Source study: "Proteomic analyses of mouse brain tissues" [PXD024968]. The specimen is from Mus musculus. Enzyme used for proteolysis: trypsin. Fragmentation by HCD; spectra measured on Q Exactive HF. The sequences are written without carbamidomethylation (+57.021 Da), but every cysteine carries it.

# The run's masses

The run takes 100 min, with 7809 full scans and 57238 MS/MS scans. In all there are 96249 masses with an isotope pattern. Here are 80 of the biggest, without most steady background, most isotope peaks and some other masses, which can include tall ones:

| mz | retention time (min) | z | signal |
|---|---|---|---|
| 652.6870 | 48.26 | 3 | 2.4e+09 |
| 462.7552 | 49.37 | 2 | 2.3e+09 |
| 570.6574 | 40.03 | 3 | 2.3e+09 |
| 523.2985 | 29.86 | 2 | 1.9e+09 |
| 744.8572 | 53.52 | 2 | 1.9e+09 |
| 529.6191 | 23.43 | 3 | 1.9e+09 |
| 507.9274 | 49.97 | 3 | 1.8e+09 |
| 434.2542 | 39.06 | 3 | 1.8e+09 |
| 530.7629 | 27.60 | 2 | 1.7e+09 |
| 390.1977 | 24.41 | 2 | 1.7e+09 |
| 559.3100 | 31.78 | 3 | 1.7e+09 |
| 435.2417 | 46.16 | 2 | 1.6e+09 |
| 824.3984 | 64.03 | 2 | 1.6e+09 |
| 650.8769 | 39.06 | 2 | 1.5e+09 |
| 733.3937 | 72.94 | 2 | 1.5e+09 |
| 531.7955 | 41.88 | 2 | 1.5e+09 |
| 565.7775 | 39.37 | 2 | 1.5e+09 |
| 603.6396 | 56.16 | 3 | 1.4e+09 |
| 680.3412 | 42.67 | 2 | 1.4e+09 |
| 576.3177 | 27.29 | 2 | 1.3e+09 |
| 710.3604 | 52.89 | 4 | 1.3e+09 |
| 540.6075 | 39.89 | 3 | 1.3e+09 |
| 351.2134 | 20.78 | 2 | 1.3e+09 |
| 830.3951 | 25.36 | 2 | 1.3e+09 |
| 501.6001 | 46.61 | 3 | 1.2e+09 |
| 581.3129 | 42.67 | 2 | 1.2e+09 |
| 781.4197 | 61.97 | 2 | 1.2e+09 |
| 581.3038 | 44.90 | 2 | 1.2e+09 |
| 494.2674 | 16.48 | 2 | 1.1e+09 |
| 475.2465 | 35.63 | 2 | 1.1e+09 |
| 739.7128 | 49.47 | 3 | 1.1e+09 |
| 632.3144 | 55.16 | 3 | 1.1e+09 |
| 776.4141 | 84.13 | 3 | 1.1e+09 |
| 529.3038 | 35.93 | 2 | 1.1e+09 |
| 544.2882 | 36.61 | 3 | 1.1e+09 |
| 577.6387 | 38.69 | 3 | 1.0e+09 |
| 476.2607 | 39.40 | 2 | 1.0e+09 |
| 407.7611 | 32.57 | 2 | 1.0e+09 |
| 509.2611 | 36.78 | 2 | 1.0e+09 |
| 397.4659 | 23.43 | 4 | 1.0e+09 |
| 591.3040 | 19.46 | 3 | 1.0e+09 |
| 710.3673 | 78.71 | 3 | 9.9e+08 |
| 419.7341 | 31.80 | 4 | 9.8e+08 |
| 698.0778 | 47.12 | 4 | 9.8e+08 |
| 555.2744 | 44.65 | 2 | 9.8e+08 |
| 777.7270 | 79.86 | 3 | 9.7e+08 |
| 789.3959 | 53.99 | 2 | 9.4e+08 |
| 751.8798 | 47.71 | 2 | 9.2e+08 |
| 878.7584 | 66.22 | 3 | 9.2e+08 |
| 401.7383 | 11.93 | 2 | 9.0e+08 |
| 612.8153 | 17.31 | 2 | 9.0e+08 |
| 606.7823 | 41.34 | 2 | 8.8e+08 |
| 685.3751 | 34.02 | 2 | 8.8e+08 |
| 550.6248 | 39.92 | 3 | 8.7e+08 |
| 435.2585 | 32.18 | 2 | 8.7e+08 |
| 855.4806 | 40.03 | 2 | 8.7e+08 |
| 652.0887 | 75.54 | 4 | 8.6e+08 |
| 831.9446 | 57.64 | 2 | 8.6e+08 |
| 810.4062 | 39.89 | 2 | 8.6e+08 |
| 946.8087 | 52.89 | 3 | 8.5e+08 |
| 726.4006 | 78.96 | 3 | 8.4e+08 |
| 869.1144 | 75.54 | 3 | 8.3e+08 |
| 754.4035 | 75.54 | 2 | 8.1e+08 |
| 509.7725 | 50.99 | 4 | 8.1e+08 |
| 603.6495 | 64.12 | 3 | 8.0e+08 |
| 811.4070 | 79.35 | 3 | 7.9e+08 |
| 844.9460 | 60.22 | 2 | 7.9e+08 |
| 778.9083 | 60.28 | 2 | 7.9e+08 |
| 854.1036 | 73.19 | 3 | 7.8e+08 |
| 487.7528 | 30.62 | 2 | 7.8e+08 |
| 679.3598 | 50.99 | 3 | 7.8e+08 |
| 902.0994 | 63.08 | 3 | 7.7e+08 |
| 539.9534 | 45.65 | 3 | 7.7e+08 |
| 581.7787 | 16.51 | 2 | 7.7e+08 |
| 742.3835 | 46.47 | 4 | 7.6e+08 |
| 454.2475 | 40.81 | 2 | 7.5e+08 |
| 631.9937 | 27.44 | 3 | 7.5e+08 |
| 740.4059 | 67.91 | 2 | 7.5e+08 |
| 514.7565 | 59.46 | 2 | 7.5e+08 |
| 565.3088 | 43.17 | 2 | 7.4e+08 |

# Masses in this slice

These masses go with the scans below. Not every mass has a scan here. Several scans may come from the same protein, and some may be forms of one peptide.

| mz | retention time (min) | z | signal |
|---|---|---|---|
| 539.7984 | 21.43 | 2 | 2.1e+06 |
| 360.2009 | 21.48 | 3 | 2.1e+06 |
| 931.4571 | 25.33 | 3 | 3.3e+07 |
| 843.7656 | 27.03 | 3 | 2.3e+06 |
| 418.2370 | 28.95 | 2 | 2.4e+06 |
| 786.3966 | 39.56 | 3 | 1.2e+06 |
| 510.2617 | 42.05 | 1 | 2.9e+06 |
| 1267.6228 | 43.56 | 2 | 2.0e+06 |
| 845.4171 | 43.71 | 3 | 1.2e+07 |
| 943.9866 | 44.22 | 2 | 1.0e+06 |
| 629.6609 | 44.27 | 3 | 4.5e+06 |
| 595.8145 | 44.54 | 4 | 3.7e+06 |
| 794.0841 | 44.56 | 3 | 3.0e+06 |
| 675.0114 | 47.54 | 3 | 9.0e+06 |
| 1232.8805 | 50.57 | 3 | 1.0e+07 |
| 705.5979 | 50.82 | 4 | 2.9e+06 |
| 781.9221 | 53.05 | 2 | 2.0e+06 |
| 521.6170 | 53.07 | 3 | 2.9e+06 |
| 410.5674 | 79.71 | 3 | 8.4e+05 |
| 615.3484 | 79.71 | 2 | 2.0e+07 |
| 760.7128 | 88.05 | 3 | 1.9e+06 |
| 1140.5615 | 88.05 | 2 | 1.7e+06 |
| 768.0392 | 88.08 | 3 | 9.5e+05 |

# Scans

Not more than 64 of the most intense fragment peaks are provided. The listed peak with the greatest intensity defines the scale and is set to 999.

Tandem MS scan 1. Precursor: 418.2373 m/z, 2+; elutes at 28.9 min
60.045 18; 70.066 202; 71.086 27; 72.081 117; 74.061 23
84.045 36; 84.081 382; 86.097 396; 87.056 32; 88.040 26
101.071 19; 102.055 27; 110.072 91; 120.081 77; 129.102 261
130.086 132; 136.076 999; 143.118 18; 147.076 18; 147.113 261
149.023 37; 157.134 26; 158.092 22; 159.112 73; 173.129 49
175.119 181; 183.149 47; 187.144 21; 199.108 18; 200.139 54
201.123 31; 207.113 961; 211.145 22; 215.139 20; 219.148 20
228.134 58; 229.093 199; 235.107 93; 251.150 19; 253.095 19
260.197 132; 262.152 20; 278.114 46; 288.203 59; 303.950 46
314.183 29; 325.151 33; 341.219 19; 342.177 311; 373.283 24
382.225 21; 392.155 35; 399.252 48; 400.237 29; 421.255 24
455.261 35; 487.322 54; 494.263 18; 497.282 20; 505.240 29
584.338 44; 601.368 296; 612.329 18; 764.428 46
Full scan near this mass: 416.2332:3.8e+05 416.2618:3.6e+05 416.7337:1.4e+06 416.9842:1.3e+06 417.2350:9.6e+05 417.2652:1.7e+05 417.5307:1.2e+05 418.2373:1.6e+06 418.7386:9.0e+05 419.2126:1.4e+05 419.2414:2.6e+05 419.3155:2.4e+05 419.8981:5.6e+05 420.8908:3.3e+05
What each peak is: 147.113 [y1] | 260.197 [y2] | 373.283 [y3] | 487.322 [y4] | 601.368 [y5] | 764.428 [y6] | 235.107 [b2] | 129.102 [y1-18] | 130.086 [y1-17] | 584.338 [y5-17] | 207.113 [a2] | 200.139 [internal NL-28] | 228.134 [internal NL] | 229.093 [internal NN] | 278.114 [internal YN] | 341.219 [internal NLI] | 342.177 [internal NNL] | 392.155 [internal YNN] | 455.261 [internal NNLI] | 505.240 [internal YNNL] | 84.081 [imm. K-17] | 86.097 [imm. L/I] | 87.056 [imm. N] | 136.076 [imm. Y]
Proposed sequence: AYNNLIK, probability 0.99
From: Carnitine O-acetyltransferase (Crat, P47934)

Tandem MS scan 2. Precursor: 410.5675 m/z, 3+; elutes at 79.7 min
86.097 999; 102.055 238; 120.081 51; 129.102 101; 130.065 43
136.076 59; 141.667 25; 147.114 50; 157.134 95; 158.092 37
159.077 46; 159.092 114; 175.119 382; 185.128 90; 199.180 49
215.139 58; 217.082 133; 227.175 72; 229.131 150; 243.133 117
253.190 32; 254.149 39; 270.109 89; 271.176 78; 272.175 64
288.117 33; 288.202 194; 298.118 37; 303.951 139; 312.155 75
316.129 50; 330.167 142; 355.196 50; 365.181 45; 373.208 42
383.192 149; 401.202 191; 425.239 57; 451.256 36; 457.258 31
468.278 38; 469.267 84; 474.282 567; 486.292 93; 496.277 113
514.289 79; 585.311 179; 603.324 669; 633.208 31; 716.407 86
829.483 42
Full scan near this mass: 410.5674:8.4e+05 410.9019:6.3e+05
What each peak is: 175.119 [y1] | 288.202 [y2] | 474.282 [y3] | 603.324 [y4] | 716.407 [y5] | 829.483 [y6] | 185.128 [b2] | 401.202 [b4] | 514.289 [b5] | 158.092 [y1-17] | 271.176 [y2-17] | 457.258 [y3-17] | 229.131 [y3-17^2] | 585.311 [y4-18] | 254.149 [b3-18] | 383.192 [b4-18] | 496.277 [b5-18] | 157.134 [a2] | 373.208 [a4] | 486.292 [a5] | 159.077 [internal AS] | 199.180 [internal LL-28] | 215.139 [internal EL-28] | 217.082 [internal SE] | 227.175 [internal LL] | 243.133 [internal EL] | 270.109 [internal ASE-18] | 288.117 [internal ASE] | 298.118 [internal EW-18] | 312.155 [internal SEL-18] | 316.129 [internal EW] | 330.167 [internal SEL] | 86.097 [imm. L/I] | 102.055 [imm. E] | 159.092 [imm. W]
Proposed sequence: LASELLEWIR, probability 0.99
From: Alpha-actinin-3 (Actn3, O88990) (or a close relative)

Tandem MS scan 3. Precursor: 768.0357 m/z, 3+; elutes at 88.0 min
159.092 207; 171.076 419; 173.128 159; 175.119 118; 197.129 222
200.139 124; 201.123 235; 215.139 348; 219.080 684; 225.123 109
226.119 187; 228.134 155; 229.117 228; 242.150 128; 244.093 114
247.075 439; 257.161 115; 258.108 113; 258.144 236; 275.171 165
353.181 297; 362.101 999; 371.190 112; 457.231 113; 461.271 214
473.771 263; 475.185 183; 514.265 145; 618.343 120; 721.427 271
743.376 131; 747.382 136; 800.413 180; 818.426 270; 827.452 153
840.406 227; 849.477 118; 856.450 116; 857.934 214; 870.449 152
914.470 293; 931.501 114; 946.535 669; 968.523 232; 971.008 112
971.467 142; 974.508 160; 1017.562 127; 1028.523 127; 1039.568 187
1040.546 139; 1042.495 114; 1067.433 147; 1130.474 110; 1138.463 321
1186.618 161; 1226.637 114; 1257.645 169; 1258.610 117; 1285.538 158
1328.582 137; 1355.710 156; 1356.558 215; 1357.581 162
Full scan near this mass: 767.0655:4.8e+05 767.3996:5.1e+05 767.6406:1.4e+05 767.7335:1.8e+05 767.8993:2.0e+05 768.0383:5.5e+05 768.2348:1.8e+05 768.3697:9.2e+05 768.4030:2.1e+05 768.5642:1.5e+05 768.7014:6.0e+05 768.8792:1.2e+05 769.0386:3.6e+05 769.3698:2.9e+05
What each peak is: 275.171 [y2] | 461.271 [y4] | 721.427 [y6] | 849.477 [y7] | 946.535 [y8] | 473.771 [y8^2] | 618.343 [y11^2] | 800.413 [y14^2] | 914.470 [y16^2] | 971.008 [y17^2] | 1028.523 [y18^2] | 247.075 [b2] | 362.101 [b3] | 475.185 [b4] | 1067.433 [b9] | 1138.463 [b10] | 1285.538 [b11] | 257.161 [y2-18] | 258.144 [y2-17] | 219.080 [a2] | 173.128 [internal LS-28] | 200.139 [internal VQ-28] | 201.123 [internal LS] | 226.119 [internal PQ] | 228.134 [internal VQ] | 229.117 [internal DL] | 457.231 [internal DLID]
Proposed sequence: DMDLIDVNEAFAPQFLSVQK with a sodium ion in place of a proton (+21.982 Da) (unlocalised), probability 0.90
From: 3-ketoacyl-CoA thiolase, mitochondrial (Acaa2, Q8BWT1)

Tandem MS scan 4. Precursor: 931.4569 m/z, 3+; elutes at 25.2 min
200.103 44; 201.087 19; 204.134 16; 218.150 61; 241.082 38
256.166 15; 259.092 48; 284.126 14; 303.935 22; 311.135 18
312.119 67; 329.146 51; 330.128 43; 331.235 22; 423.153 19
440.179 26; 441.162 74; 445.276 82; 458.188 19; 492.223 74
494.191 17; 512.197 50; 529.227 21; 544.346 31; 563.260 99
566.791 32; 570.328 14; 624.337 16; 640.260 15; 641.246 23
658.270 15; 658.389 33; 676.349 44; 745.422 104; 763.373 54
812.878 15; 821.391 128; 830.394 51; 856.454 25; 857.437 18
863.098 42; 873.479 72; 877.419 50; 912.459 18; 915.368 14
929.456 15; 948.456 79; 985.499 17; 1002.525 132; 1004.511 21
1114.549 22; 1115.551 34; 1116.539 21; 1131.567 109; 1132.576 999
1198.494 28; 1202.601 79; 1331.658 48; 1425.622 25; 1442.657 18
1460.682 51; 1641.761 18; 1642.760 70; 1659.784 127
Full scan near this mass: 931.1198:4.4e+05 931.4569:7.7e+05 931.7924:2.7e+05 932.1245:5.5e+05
What each peak is: no assignments
Proposed sequence: unassigned

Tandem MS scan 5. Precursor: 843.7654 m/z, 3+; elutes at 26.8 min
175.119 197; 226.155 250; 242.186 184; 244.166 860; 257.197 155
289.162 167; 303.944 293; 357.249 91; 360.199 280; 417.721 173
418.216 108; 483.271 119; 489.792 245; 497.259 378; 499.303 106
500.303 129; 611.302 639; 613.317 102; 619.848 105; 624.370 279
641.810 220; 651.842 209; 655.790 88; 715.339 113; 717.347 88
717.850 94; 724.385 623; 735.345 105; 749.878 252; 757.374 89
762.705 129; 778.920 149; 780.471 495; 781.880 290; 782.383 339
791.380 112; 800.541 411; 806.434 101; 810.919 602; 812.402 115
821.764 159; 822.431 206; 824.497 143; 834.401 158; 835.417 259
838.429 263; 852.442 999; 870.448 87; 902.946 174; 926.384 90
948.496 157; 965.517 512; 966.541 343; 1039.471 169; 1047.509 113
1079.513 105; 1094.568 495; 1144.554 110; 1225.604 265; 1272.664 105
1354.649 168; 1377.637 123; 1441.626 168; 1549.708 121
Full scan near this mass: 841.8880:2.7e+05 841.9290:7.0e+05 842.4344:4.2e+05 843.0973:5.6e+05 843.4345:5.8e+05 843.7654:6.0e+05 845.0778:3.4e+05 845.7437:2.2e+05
What each peak is: 175.119 [y1] | 852.442 [y6] | 965.517 [y7] | 483.271 [y7^2] | 1094.568 [y8] | 870.448 [y14^2] | 782.383 [b13^2] | 835.417 [y6-17] | 418.216 [y6-17^2] | 948.496 [y7-17]
Proposed sequence: VQRYLEEKGTTEEICQIYLR selected as M+1, probability 0.85; or none of these, probability 0.15
From: Eukaryotic translation initiation factor 3 subunit C (Eif3c, Q8R1B4)

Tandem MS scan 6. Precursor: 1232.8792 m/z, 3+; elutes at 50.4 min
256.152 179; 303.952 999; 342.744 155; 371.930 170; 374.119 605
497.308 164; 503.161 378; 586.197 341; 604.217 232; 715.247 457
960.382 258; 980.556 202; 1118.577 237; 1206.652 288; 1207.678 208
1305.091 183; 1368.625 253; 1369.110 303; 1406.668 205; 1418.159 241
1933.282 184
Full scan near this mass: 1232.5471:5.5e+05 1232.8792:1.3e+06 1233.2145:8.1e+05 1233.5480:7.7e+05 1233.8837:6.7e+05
What each peak is: no assignments
Proposed sequence: unknown

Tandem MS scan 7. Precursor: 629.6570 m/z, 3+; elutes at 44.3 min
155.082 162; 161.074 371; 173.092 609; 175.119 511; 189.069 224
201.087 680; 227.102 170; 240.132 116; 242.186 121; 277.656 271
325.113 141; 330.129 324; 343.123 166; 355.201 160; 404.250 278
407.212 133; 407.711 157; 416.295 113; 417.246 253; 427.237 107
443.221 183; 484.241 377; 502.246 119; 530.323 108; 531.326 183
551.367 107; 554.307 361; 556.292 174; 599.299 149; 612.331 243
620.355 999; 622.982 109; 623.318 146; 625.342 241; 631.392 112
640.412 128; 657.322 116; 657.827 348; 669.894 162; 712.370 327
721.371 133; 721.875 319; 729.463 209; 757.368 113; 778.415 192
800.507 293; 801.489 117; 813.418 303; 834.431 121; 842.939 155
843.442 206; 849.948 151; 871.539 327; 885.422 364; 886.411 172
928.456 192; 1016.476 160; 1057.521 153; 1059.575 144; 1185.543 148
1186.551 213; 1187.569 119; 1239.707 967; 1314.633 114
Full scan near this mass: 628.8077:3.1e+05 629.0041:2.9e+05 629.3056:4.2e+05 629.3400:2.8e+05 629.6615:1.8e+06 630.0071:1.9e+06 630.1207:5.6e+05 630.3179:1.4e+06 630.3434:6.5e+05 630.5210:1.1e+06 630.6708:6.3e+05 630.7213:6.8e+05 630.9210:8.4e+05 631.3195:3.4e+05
What each peak is: 175.119 [y1] | 530.323 [y4] | 1239.707 [y10] | 620.355 [y10^2] | 669.894 [y11^2] | 849.948 [y15^2] | 189.069 [b2] | 161.074 [a2]
Proposed sequence: GMGDSTVPEQQKVELLR, probability 0.90
From: Carnitine O-acetyltransferase (Crat, P47934)

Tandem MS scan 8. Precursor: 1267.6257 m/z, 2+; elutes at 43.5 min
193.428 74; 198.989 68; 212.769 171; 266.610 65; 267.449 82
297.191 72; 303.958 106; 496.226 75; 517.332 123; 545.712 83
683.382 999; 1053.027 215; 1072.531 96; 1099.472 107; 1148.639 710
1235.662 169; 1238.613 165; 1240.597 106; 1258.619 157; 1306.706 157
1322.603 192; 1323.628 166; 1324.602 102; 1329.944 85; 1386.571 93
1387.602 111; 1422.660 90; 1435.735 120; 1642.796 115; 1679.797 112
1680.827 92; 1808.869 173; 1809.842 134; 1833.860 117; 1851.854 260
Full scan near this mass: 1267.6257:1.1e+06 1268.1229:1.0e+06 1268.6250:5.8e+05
What each peak is: 683.382 [y7] | 1148.639 [y12] | 1235.662 [y13] | 1306.706 [y14] | 1435.735 [y15] | 1679.797 [y17] | 1808.869 [y18] | 1053.027 [y21^2] | 1099.472 [b11] | 1851.854 [b19] | 1833.860 [b19-18] | 1258.619 [p-18^2] | 297.191 [internal PAK]
Proposed sequence: EAGTAPAKEEDEASPPSALPPGLGSR, probability 0.90
From: MyBP-C slow (Mybpc1, G0YZM8)

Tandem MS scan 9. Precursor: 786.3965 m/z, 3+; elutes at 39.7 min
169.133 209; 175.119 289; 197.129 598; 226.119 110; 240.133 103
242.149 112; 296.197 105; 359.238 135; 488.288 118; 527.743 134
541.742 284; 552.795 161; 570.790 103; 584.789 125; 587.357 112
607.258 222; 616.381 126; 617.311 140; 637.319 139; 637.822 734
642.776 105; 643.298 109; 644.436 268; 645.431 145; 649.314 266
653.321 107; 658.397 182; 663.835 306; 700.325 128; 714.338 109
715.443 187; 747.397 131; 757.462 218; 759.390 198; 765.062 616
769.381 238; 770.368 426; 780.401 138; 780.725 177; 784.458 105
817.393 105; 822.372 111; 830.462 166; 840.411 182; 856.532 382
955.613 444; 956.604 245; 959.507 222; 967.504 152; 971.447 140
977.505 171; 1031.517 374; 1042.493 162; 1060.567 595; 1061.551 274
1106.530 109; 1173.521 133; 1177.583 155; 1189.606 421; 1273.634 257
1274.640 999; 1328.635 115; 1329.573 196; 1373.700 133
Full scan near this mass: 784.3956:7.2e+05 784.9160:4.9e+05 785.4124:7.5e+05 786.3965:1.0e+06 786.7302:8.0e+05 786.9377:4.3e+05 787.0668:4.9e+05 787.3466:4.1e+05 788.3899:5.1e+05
What each peak is: 175.119 [y1] | 359.238 [y3] | 488.288 [y4] | 616.381 [y5] | 715.443 [y6] | 830.462 [y7] | 959.507 [y8] | 1060.567 [y9] | 1189.606 [y10] | 663.835 [y11^2] | 817.393 [b7] | 1031.517 [b9] | 584.789 [b10^2] | 649.314 [b11^2] | 765.062 [p-64^3] | 780.401 [p-18^3] | 780.725 [p-17^3]
Proposed sequence: LGLM(ox)RDDTLHETEDVKEAIR, probability 0.99
From: Cytochrome b-c1 complex subunit 7 (Uqcrb, Q9D855)
Probably mixed in: TSDNSIVVVAGNKLR (2+, m/z 786.94): 587.357 [y5] | 658.397 [y6] | 757.462 [y7] | 856.532 [y8]

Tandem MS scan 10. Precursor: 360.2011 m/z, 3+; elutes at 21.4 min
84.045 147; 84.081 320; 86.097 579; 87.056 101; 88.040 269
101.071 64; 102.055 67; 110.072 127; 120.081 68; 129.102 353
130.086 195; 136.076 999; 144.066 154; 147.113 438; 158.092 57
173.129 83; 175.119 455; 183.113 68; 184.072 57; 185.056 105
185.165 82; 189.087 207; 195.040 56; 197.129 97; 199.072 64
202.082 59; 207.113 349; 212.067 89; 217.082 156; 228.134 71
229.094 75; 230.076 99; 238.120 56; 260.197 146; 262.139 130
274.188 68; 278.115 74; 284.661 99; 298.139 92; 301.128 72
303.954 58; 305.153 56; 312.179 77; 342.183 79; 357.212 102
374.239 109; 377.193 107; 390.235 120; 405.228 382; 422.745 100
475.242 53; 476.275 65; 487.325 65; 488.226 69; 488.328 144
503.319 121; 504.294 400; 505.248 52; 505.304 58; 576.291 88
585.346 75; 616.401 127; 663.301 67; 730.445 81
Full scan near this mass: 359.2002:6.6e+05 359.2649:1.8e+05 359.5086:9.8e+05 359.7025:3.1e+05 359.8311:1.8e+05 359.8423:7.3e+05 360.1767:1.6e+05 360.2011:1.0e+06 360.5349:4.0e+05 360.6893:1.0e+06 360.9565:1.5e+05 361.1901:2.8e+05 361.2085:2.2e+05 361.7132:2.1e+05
Against scan 1, this peptide measures about 243.12 Da heavier. Recurring here: scan 1's y1. Shifted by that mass: that scan's y2 to 503.319 (y4 here), y3 to 616.401 (y5 here), y4 to 730.445 (y6 here).
What each peak is: 147.113 [y1] | 262.139 [y2] | 390.235 [y3] | 503.319 [y4] | 616.401 [y5] | 730.445 [y6] | 422.745 [y7^2] | 129.102 [y1-18] | 130.086 [y1-17] | 357.212 [y6-17^2] | 207.113 [a2] | 84.081 [imm. K-17] | 86.097 [imm. L/I] | 87.056 [imm. N] | 88.040 [imm. D] | 136.076 [imm. Y]
Proposed sequence: AYNNLIKDK, probability 0.99
From: Carnitine O-acetyltransferase (Crat, P47934)

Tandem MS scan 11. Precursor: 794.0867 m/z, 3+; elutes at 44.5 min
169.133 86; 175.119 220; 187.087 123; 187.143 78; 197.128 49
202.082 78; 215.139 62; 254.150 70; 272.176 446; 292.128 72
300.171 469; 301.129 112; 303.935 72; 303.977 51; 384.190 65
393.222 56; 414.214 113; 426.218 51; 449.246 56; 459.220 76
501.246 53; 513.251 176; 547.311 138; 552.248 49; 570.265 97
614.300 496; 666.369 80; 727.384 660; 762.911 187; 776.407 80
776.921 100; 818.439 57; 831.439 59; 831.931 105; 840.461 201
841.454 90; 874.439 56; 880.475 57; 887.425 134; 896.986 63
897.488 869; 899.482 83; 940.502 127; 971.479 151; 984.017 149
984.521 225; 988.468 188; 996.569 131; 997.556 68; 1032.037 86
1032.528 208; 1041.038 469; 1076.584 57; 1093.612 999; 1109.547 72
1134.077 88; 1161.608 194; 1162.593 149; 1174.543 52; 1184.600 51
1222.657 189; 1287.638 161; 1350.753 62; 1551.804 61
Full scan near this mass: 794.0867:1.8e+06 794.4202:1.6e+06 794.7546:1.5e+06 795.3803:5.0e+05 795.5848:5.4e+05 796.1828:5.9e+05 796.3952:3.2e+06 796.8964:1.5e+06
What each peak is: 175.119 [y1] | 426.218 [y3] | 513.251 [y4] | 614.300 [y5] | 727.384 [y6] | 840.461 [y7] | 897.488 [y8] | 449.246 [y8^2] | 996.569 [y9] | 1093.612 [y10] | 547.311 [y10^2] | 1222.657 [y11] | 1350.753 [y12] | 776.407 [y14^2] | 896.986 [y16^2] | 940.502 [y17^2] | 984.017 [y18^2] | 1041.038 [y19^2] | 1134.077 [y20^2] | 300.171 [b2] | 414.214 [b3] | 501.246 [b4] | 1287.638 [b11] | 1076.584 [y10-17] | 831.439 [y15-18^2] | 831.931 [y15-17^2] | 1032.037 [y19-18^2] | 1032.528 [y19-17^2] | 570.265 [b5-18] | 272.176 [a2] | 169.133 [internal PV-28] | 187.143 [internal LT-28] | 197.128 [internal PV] | 202.082 [internal NS] | 215.139 [internal LT] | 254.150 [internal PVG] | 301.129 [internal WN] | 459.220 [internal SNKE] | 984.521 [y18^2 13C]
Proposed sequence: IWNSSLQSNKEPVGILTSNHR, probability 0.99
From: Carnitine O-acetyltransferase (Crat, P47934)

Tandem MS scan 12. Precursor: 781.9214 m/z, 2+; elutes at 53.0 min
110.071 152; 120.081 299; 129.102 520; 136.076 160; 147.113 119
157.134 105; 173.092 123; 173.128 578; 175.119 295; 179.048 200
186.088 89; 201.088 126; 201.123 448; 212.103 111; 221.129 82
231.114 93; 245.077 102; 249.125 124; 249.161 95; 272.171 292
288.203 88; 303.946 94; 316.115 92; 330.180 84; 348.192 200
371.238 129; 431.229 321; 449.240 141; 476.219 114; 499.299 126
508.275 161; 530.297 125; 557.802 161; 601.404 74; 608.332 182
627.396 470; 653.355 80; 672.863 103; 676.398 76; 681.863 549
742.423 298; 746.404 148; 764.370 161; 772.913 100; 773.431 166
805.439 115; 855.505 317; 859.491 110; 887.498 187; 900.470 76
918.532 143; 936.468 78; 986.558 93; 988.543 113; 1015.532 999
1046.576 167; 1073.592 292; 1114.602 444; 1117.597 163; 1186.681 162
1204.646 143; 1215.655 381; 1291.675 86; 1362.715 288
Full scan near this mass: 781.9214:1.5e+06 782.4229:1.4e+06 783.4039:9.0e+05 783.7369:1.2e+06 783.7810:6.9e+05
What each peak is: 175.119 [y1] | 272.171 [y2] | 371.238 [y3] | 499.299 [y4] | 627.396 [y5] | 742.423 [y6] | 855.505 [y7] | 1015.532 [y8] | 508.275 [y8^2] | 1114.602 [y9] | 557.802 [y9^2] | 1215.655 [y10] | 608.332 [y10^2] | 1362.715 [y11] | 681.863 [y11^2] | 201.123 [b2] | 348.192 [b3] | 449.240 [b4] | 1291.675 [b11] | 672.863 [y11-18^2] | 330.180 [b3-18] | 431.229 [b4-18] | 530.297 [b5-18] | 173.128 [a2] | 772.913 [p-18^2] | 221.129 [internal FT-28] | 231.114 [internal FT-18] | 249.125 [internal FT] | 120.081 [imm. F]
Proposed sequence: SIFTVCLDKQVPR, probability 0.99
From: Carnitine O-acetyltransferase (Crat, P47934)

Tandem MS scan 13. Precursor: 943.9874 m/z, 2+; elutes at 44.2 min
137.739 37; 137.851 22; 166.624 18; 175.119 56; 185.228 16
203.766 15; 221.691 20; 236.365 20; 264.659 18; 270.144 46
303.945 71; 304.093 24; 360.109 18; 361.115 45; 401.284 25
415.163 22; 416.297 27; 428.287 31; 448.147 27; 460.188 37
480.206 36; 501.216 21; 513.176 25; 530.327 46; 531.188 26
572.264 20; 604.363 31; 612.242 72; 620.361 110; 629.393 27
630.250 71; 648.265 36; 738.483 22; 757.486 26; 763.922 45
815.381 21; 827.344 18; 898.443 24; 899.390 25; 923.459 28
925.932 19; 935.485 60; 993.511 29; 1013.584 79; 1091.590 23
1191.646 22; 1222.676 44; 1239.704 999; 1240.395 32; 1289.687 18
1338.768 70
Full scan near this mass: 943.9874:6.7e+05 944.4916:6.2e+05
The same neutral mass as scan 7, in a different charge state and at about the same time. The peaks in common include that scan's y1, y4, y10 and y10^2.
What each peak is: 175.119 [y1] | 401.284 [y3] | 530.327 [y4] | 629.393 [y5] | 757.486 [y6] | 1239.704 [y10] | 620.361 [y10^2] | 1338.768 [y11] | 763.922 [y13^2] | 361.115 [b4] | 448.147 [b5] | 648.265 [b7] | 1222.676 [y10-17] | 531.188 [b6-18] | 630.250 [b7-18] | 304.093 [internal MGD]
Proposed sequence: GMGDSTVPEQQKVELLR, probability 0.99
From: Carnitine O-acetyltransferase (Crat, P47934)

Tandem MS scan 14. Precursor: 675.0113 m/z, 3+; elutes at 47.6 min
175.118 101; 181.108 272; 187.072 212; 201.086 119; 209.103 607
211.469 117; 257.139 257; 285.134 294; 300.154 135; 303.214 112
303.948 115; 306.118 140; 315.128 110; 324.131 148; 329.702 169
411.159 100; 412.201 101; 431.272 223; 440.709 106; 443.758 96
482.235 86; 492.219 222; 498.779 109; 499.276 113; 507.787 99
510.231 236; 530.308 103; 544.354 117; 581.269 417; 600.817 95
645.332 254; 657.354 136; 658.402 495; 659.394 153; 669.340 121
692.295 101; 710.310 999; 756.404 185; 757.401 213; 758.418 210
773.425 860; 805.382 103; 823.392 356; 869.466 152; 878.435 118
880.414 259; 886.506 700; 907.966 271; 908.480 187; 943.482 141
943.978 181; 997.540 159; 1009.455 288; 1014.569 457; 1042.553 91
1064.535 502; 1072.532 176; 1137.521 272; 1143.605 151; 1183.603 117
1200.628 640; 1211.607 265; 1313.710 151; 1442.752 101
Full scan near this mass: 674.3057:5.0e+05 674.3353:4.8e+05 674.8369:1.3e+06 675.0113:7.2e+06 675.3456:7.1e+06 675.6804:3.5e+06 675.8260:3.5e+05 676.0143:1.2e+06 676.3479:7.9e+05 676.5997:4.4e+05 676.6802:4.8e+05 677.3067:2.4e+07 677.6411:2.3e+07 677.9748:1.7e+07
What each peak is: no assignments
Proposed sequence: unknown

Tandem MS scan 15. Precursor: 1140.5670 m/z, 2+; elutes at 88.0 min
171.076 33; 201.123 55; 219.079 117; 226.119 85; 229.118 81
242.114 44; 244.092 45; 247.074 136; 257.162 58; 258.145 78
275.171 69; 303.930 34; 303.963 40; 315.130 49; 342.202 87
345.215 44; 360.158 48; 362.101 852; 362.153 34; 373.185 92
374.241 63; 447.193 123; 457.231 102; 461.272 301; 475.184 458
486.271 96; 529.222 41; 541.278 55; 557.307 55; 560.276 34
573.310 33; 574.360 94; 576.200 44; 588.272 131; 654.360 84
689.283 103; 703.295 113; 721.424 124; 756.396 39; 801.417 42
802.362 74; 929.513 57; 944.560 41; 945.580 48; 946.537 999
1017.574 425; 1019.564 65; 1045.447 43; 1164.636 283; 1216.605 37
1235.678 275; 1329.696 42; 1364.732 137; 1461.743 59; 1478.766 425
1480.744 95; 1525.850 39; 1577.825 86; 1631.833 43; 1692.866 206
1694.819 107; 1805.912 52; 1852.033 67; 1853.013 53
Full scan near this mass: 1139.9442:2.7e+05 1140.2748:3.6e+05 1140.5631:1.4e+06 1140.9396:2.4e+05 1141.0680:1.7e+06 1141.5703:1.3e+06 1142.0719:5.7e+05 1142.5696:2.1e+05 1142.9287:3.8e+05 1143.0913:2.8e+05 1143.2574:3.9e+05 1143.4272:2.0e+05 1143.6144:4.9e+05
Relative to scan 3, the neutral mass is about 21.97 Da lighter. The peaks in common include scan 3's b2, b3, b4, y2, y4, y6 and y8. Shifted by that mass: that scan's b9 to 1045.447.
What each peak is: 275.171 [y2] | 374.241 [y3] | 461.272 [y4] | 574.360 [y5] | 721.424 [y6] | 946.537 [y8] | 1017.574 [y9] | 1164.636 [y10] | 1235.678 [y11] | 1364.732 [y12] | 1478.766 [y13] | 1577.825 [y14] | 1692.866 [y15] | 247.074 [b2] | 362.101 [b3] | 475.184 [b4] | 588.272 [b5] | 703.295 [b6] | 802.362 [b7] | 1045.447 [b9] | 257.162 [y2-18] | 258.145 [y2-17] | 929.513 [y8-17] | 1461.743 [y13-17] | 219.079 [a2] | 447.193 [a4] | 560.276 [a5] | 201.123 [internal LS] | 226.119 [internal PQ] | 229.118 [internal DL] | 244.092 [internal NE] | 315.130 [internal NEA] | 342.202 [internal DLI] | 360.158 [internal MDL] | 373.185 [internal PQF] | 457.231 [internal DLID] | 486.271 [internal PQFL]
Proposed sequence: DMDLIDVNEAFAPQFLSVQK, probability 0.99
From: 3-ketoacyl-CoA thiolase, mitochondrial (Acaa2, Q8BWT1)

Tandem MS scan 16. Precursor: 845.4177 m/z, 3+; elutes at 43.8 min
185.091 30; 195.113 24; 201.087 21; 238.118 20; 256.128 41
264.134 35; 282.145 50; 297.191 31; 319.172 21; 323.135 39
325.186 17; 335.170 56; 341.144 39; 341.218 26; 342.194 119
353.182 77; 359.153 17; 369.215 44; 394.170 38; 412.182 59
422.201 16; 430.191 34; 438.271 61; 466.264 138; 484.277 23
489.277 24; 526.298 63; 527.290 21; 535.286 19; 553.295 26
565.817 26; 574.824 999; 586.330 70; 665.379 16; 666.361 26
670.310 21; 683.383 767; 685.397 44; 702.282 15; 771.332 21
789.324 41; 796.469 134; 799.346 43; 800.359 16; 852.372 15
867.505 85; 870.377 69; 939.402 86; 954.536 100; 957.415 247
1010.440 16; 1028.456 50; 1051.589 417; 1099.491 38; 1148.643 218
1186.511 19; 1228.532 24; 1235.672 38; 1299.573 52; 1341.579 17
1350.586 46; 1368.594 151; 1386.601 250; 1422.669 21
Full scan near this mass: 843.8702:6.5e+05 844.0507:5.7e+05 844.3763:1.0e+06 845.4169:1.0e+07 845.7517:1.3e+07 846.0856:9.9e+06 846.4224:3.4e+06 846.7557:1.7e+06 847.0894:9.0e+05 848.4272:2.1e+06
Same neutral mass as scan 8, at another charge and at about the same time. Recurring here: scan 8's b11, y7, y12 and y13.
What each peak is: 319.172 [y3] | 489.277 [y5] | 586.330 [y6] | 683.383 [y7] | 342.194 [y7^2] | 796.469 [y8] | 867.505 [y9] | 954.536 [y10] | 1051.589 [y11] | 526.298 [y11^2] | 1148.643 [y12] | 574.824 [y12^2] | 1235.672 [y13] | 201.087 [b2] | 359.153 [b4] | 430.191 [b5] | 1099.491 [b11] | 1228.532 [b12] | 1299.573 [b13] | 1386.601 [b14] | 666.361 [y7-17] | 565.817 [y12-18^2] | 341.144 [b4-18] | 412.182 [b5-18] | 1368.594 [b14-18] | 185.091 [internal SP] | 195.113 [internal PP] | 238.118 [internal ASP-18] | 256.128 [internal ASP] | 264.134 [internal SPP-18] | 282.145 [internal SPP] | 297.191 [internal PAK] | 325.186 [internal PGLG] | 353.182 [internal ASPP] | 369.215 [internal PSAL] | 466.264 [internal PPSAL]
Proposed sequence: EAGTAPAKEEDEASPPSALPPGLGSR, probability 0.99
From: MyBP-C slow (Mybpc1, G0YZM8)

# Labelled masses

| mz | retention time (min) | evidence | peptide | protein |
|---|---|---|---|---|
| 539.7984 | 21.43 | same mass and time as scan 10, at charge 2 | AYNNLIKDK | Crat |
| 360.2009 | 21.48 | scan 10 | AYNNLIKDK | Crat |
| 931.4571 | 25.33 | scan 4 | unassigned | - |
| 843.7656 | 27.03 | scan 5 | VQRYLEEKGTTEEICQIYLR selected as M+1 | Eif3c |
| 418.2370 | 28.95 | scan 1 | AYNNLIK | Crat |
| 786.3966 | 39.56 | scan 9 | LGLM(ox)RDDTLHETEDVKEAIR | Uqcrb |
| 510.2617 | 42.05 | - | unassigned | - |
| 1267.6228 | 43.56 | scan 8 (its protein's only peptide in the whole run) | EAGTAPAKEEDEASPPSALPPGLGSR | Mybpc1 (rests on one peptide) |
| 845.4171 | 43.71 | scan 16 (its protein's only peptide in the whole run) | EAGTAPAKEEDEASPPSALPPGLGSR | Mybpc1 (rests on one peptide) |
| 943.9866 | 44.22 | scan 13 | GMGDSTVPEQQKVELLR | Crat |
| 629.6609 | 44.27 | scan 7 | GMGDSTVPEQQKVELLR | Crat |
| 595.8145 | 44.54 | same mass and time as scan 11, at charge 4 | IWNSSLQSNKEPVGILTSNHR | Crat |
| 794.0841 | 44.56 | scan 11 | IWNSSLQSNKEPVGILTSNHR | Crat |
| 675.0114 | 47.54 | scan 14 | unassigned | - |
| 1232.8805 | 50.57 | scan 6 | unassigned | - |
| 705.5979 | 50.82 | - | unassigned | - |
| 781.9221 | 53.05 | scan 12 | SIFTVCLDKQVPR | Crat |
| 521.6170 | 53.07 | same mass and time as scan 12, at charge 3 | SIFTVCLDKQVPR | Crat |
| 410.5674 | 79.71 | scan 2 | LASELLEWIR | Actn3 (or a close relative) |
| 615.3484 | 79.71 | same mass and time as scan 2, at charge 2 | LASELLEWIR | Actn3 (or a close relative) |
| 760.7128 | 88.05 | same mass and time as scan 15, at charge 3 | DMDLIDVNEAFAPQFLSVQK | Acaa2 |
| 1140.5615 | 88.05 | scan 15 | DMDLIDVNEAFAPQFLSVQK | Acaa2 |
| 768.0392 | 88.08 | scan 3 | DMDLIDVNEAFAPQFLSVQK and a sodium ion in place of a proton (+21.982 Da), position not fixed by the fragments | Acaa2 |

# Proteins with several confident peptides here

- Scans 1, 7, 10, 11, 12 and 13: 5 peptides of Carnitine O-acetyltransferase (Crat, P47934). These scans cover residues 236-256, 262-270, 282-294 and 481-497 of its 626 residues.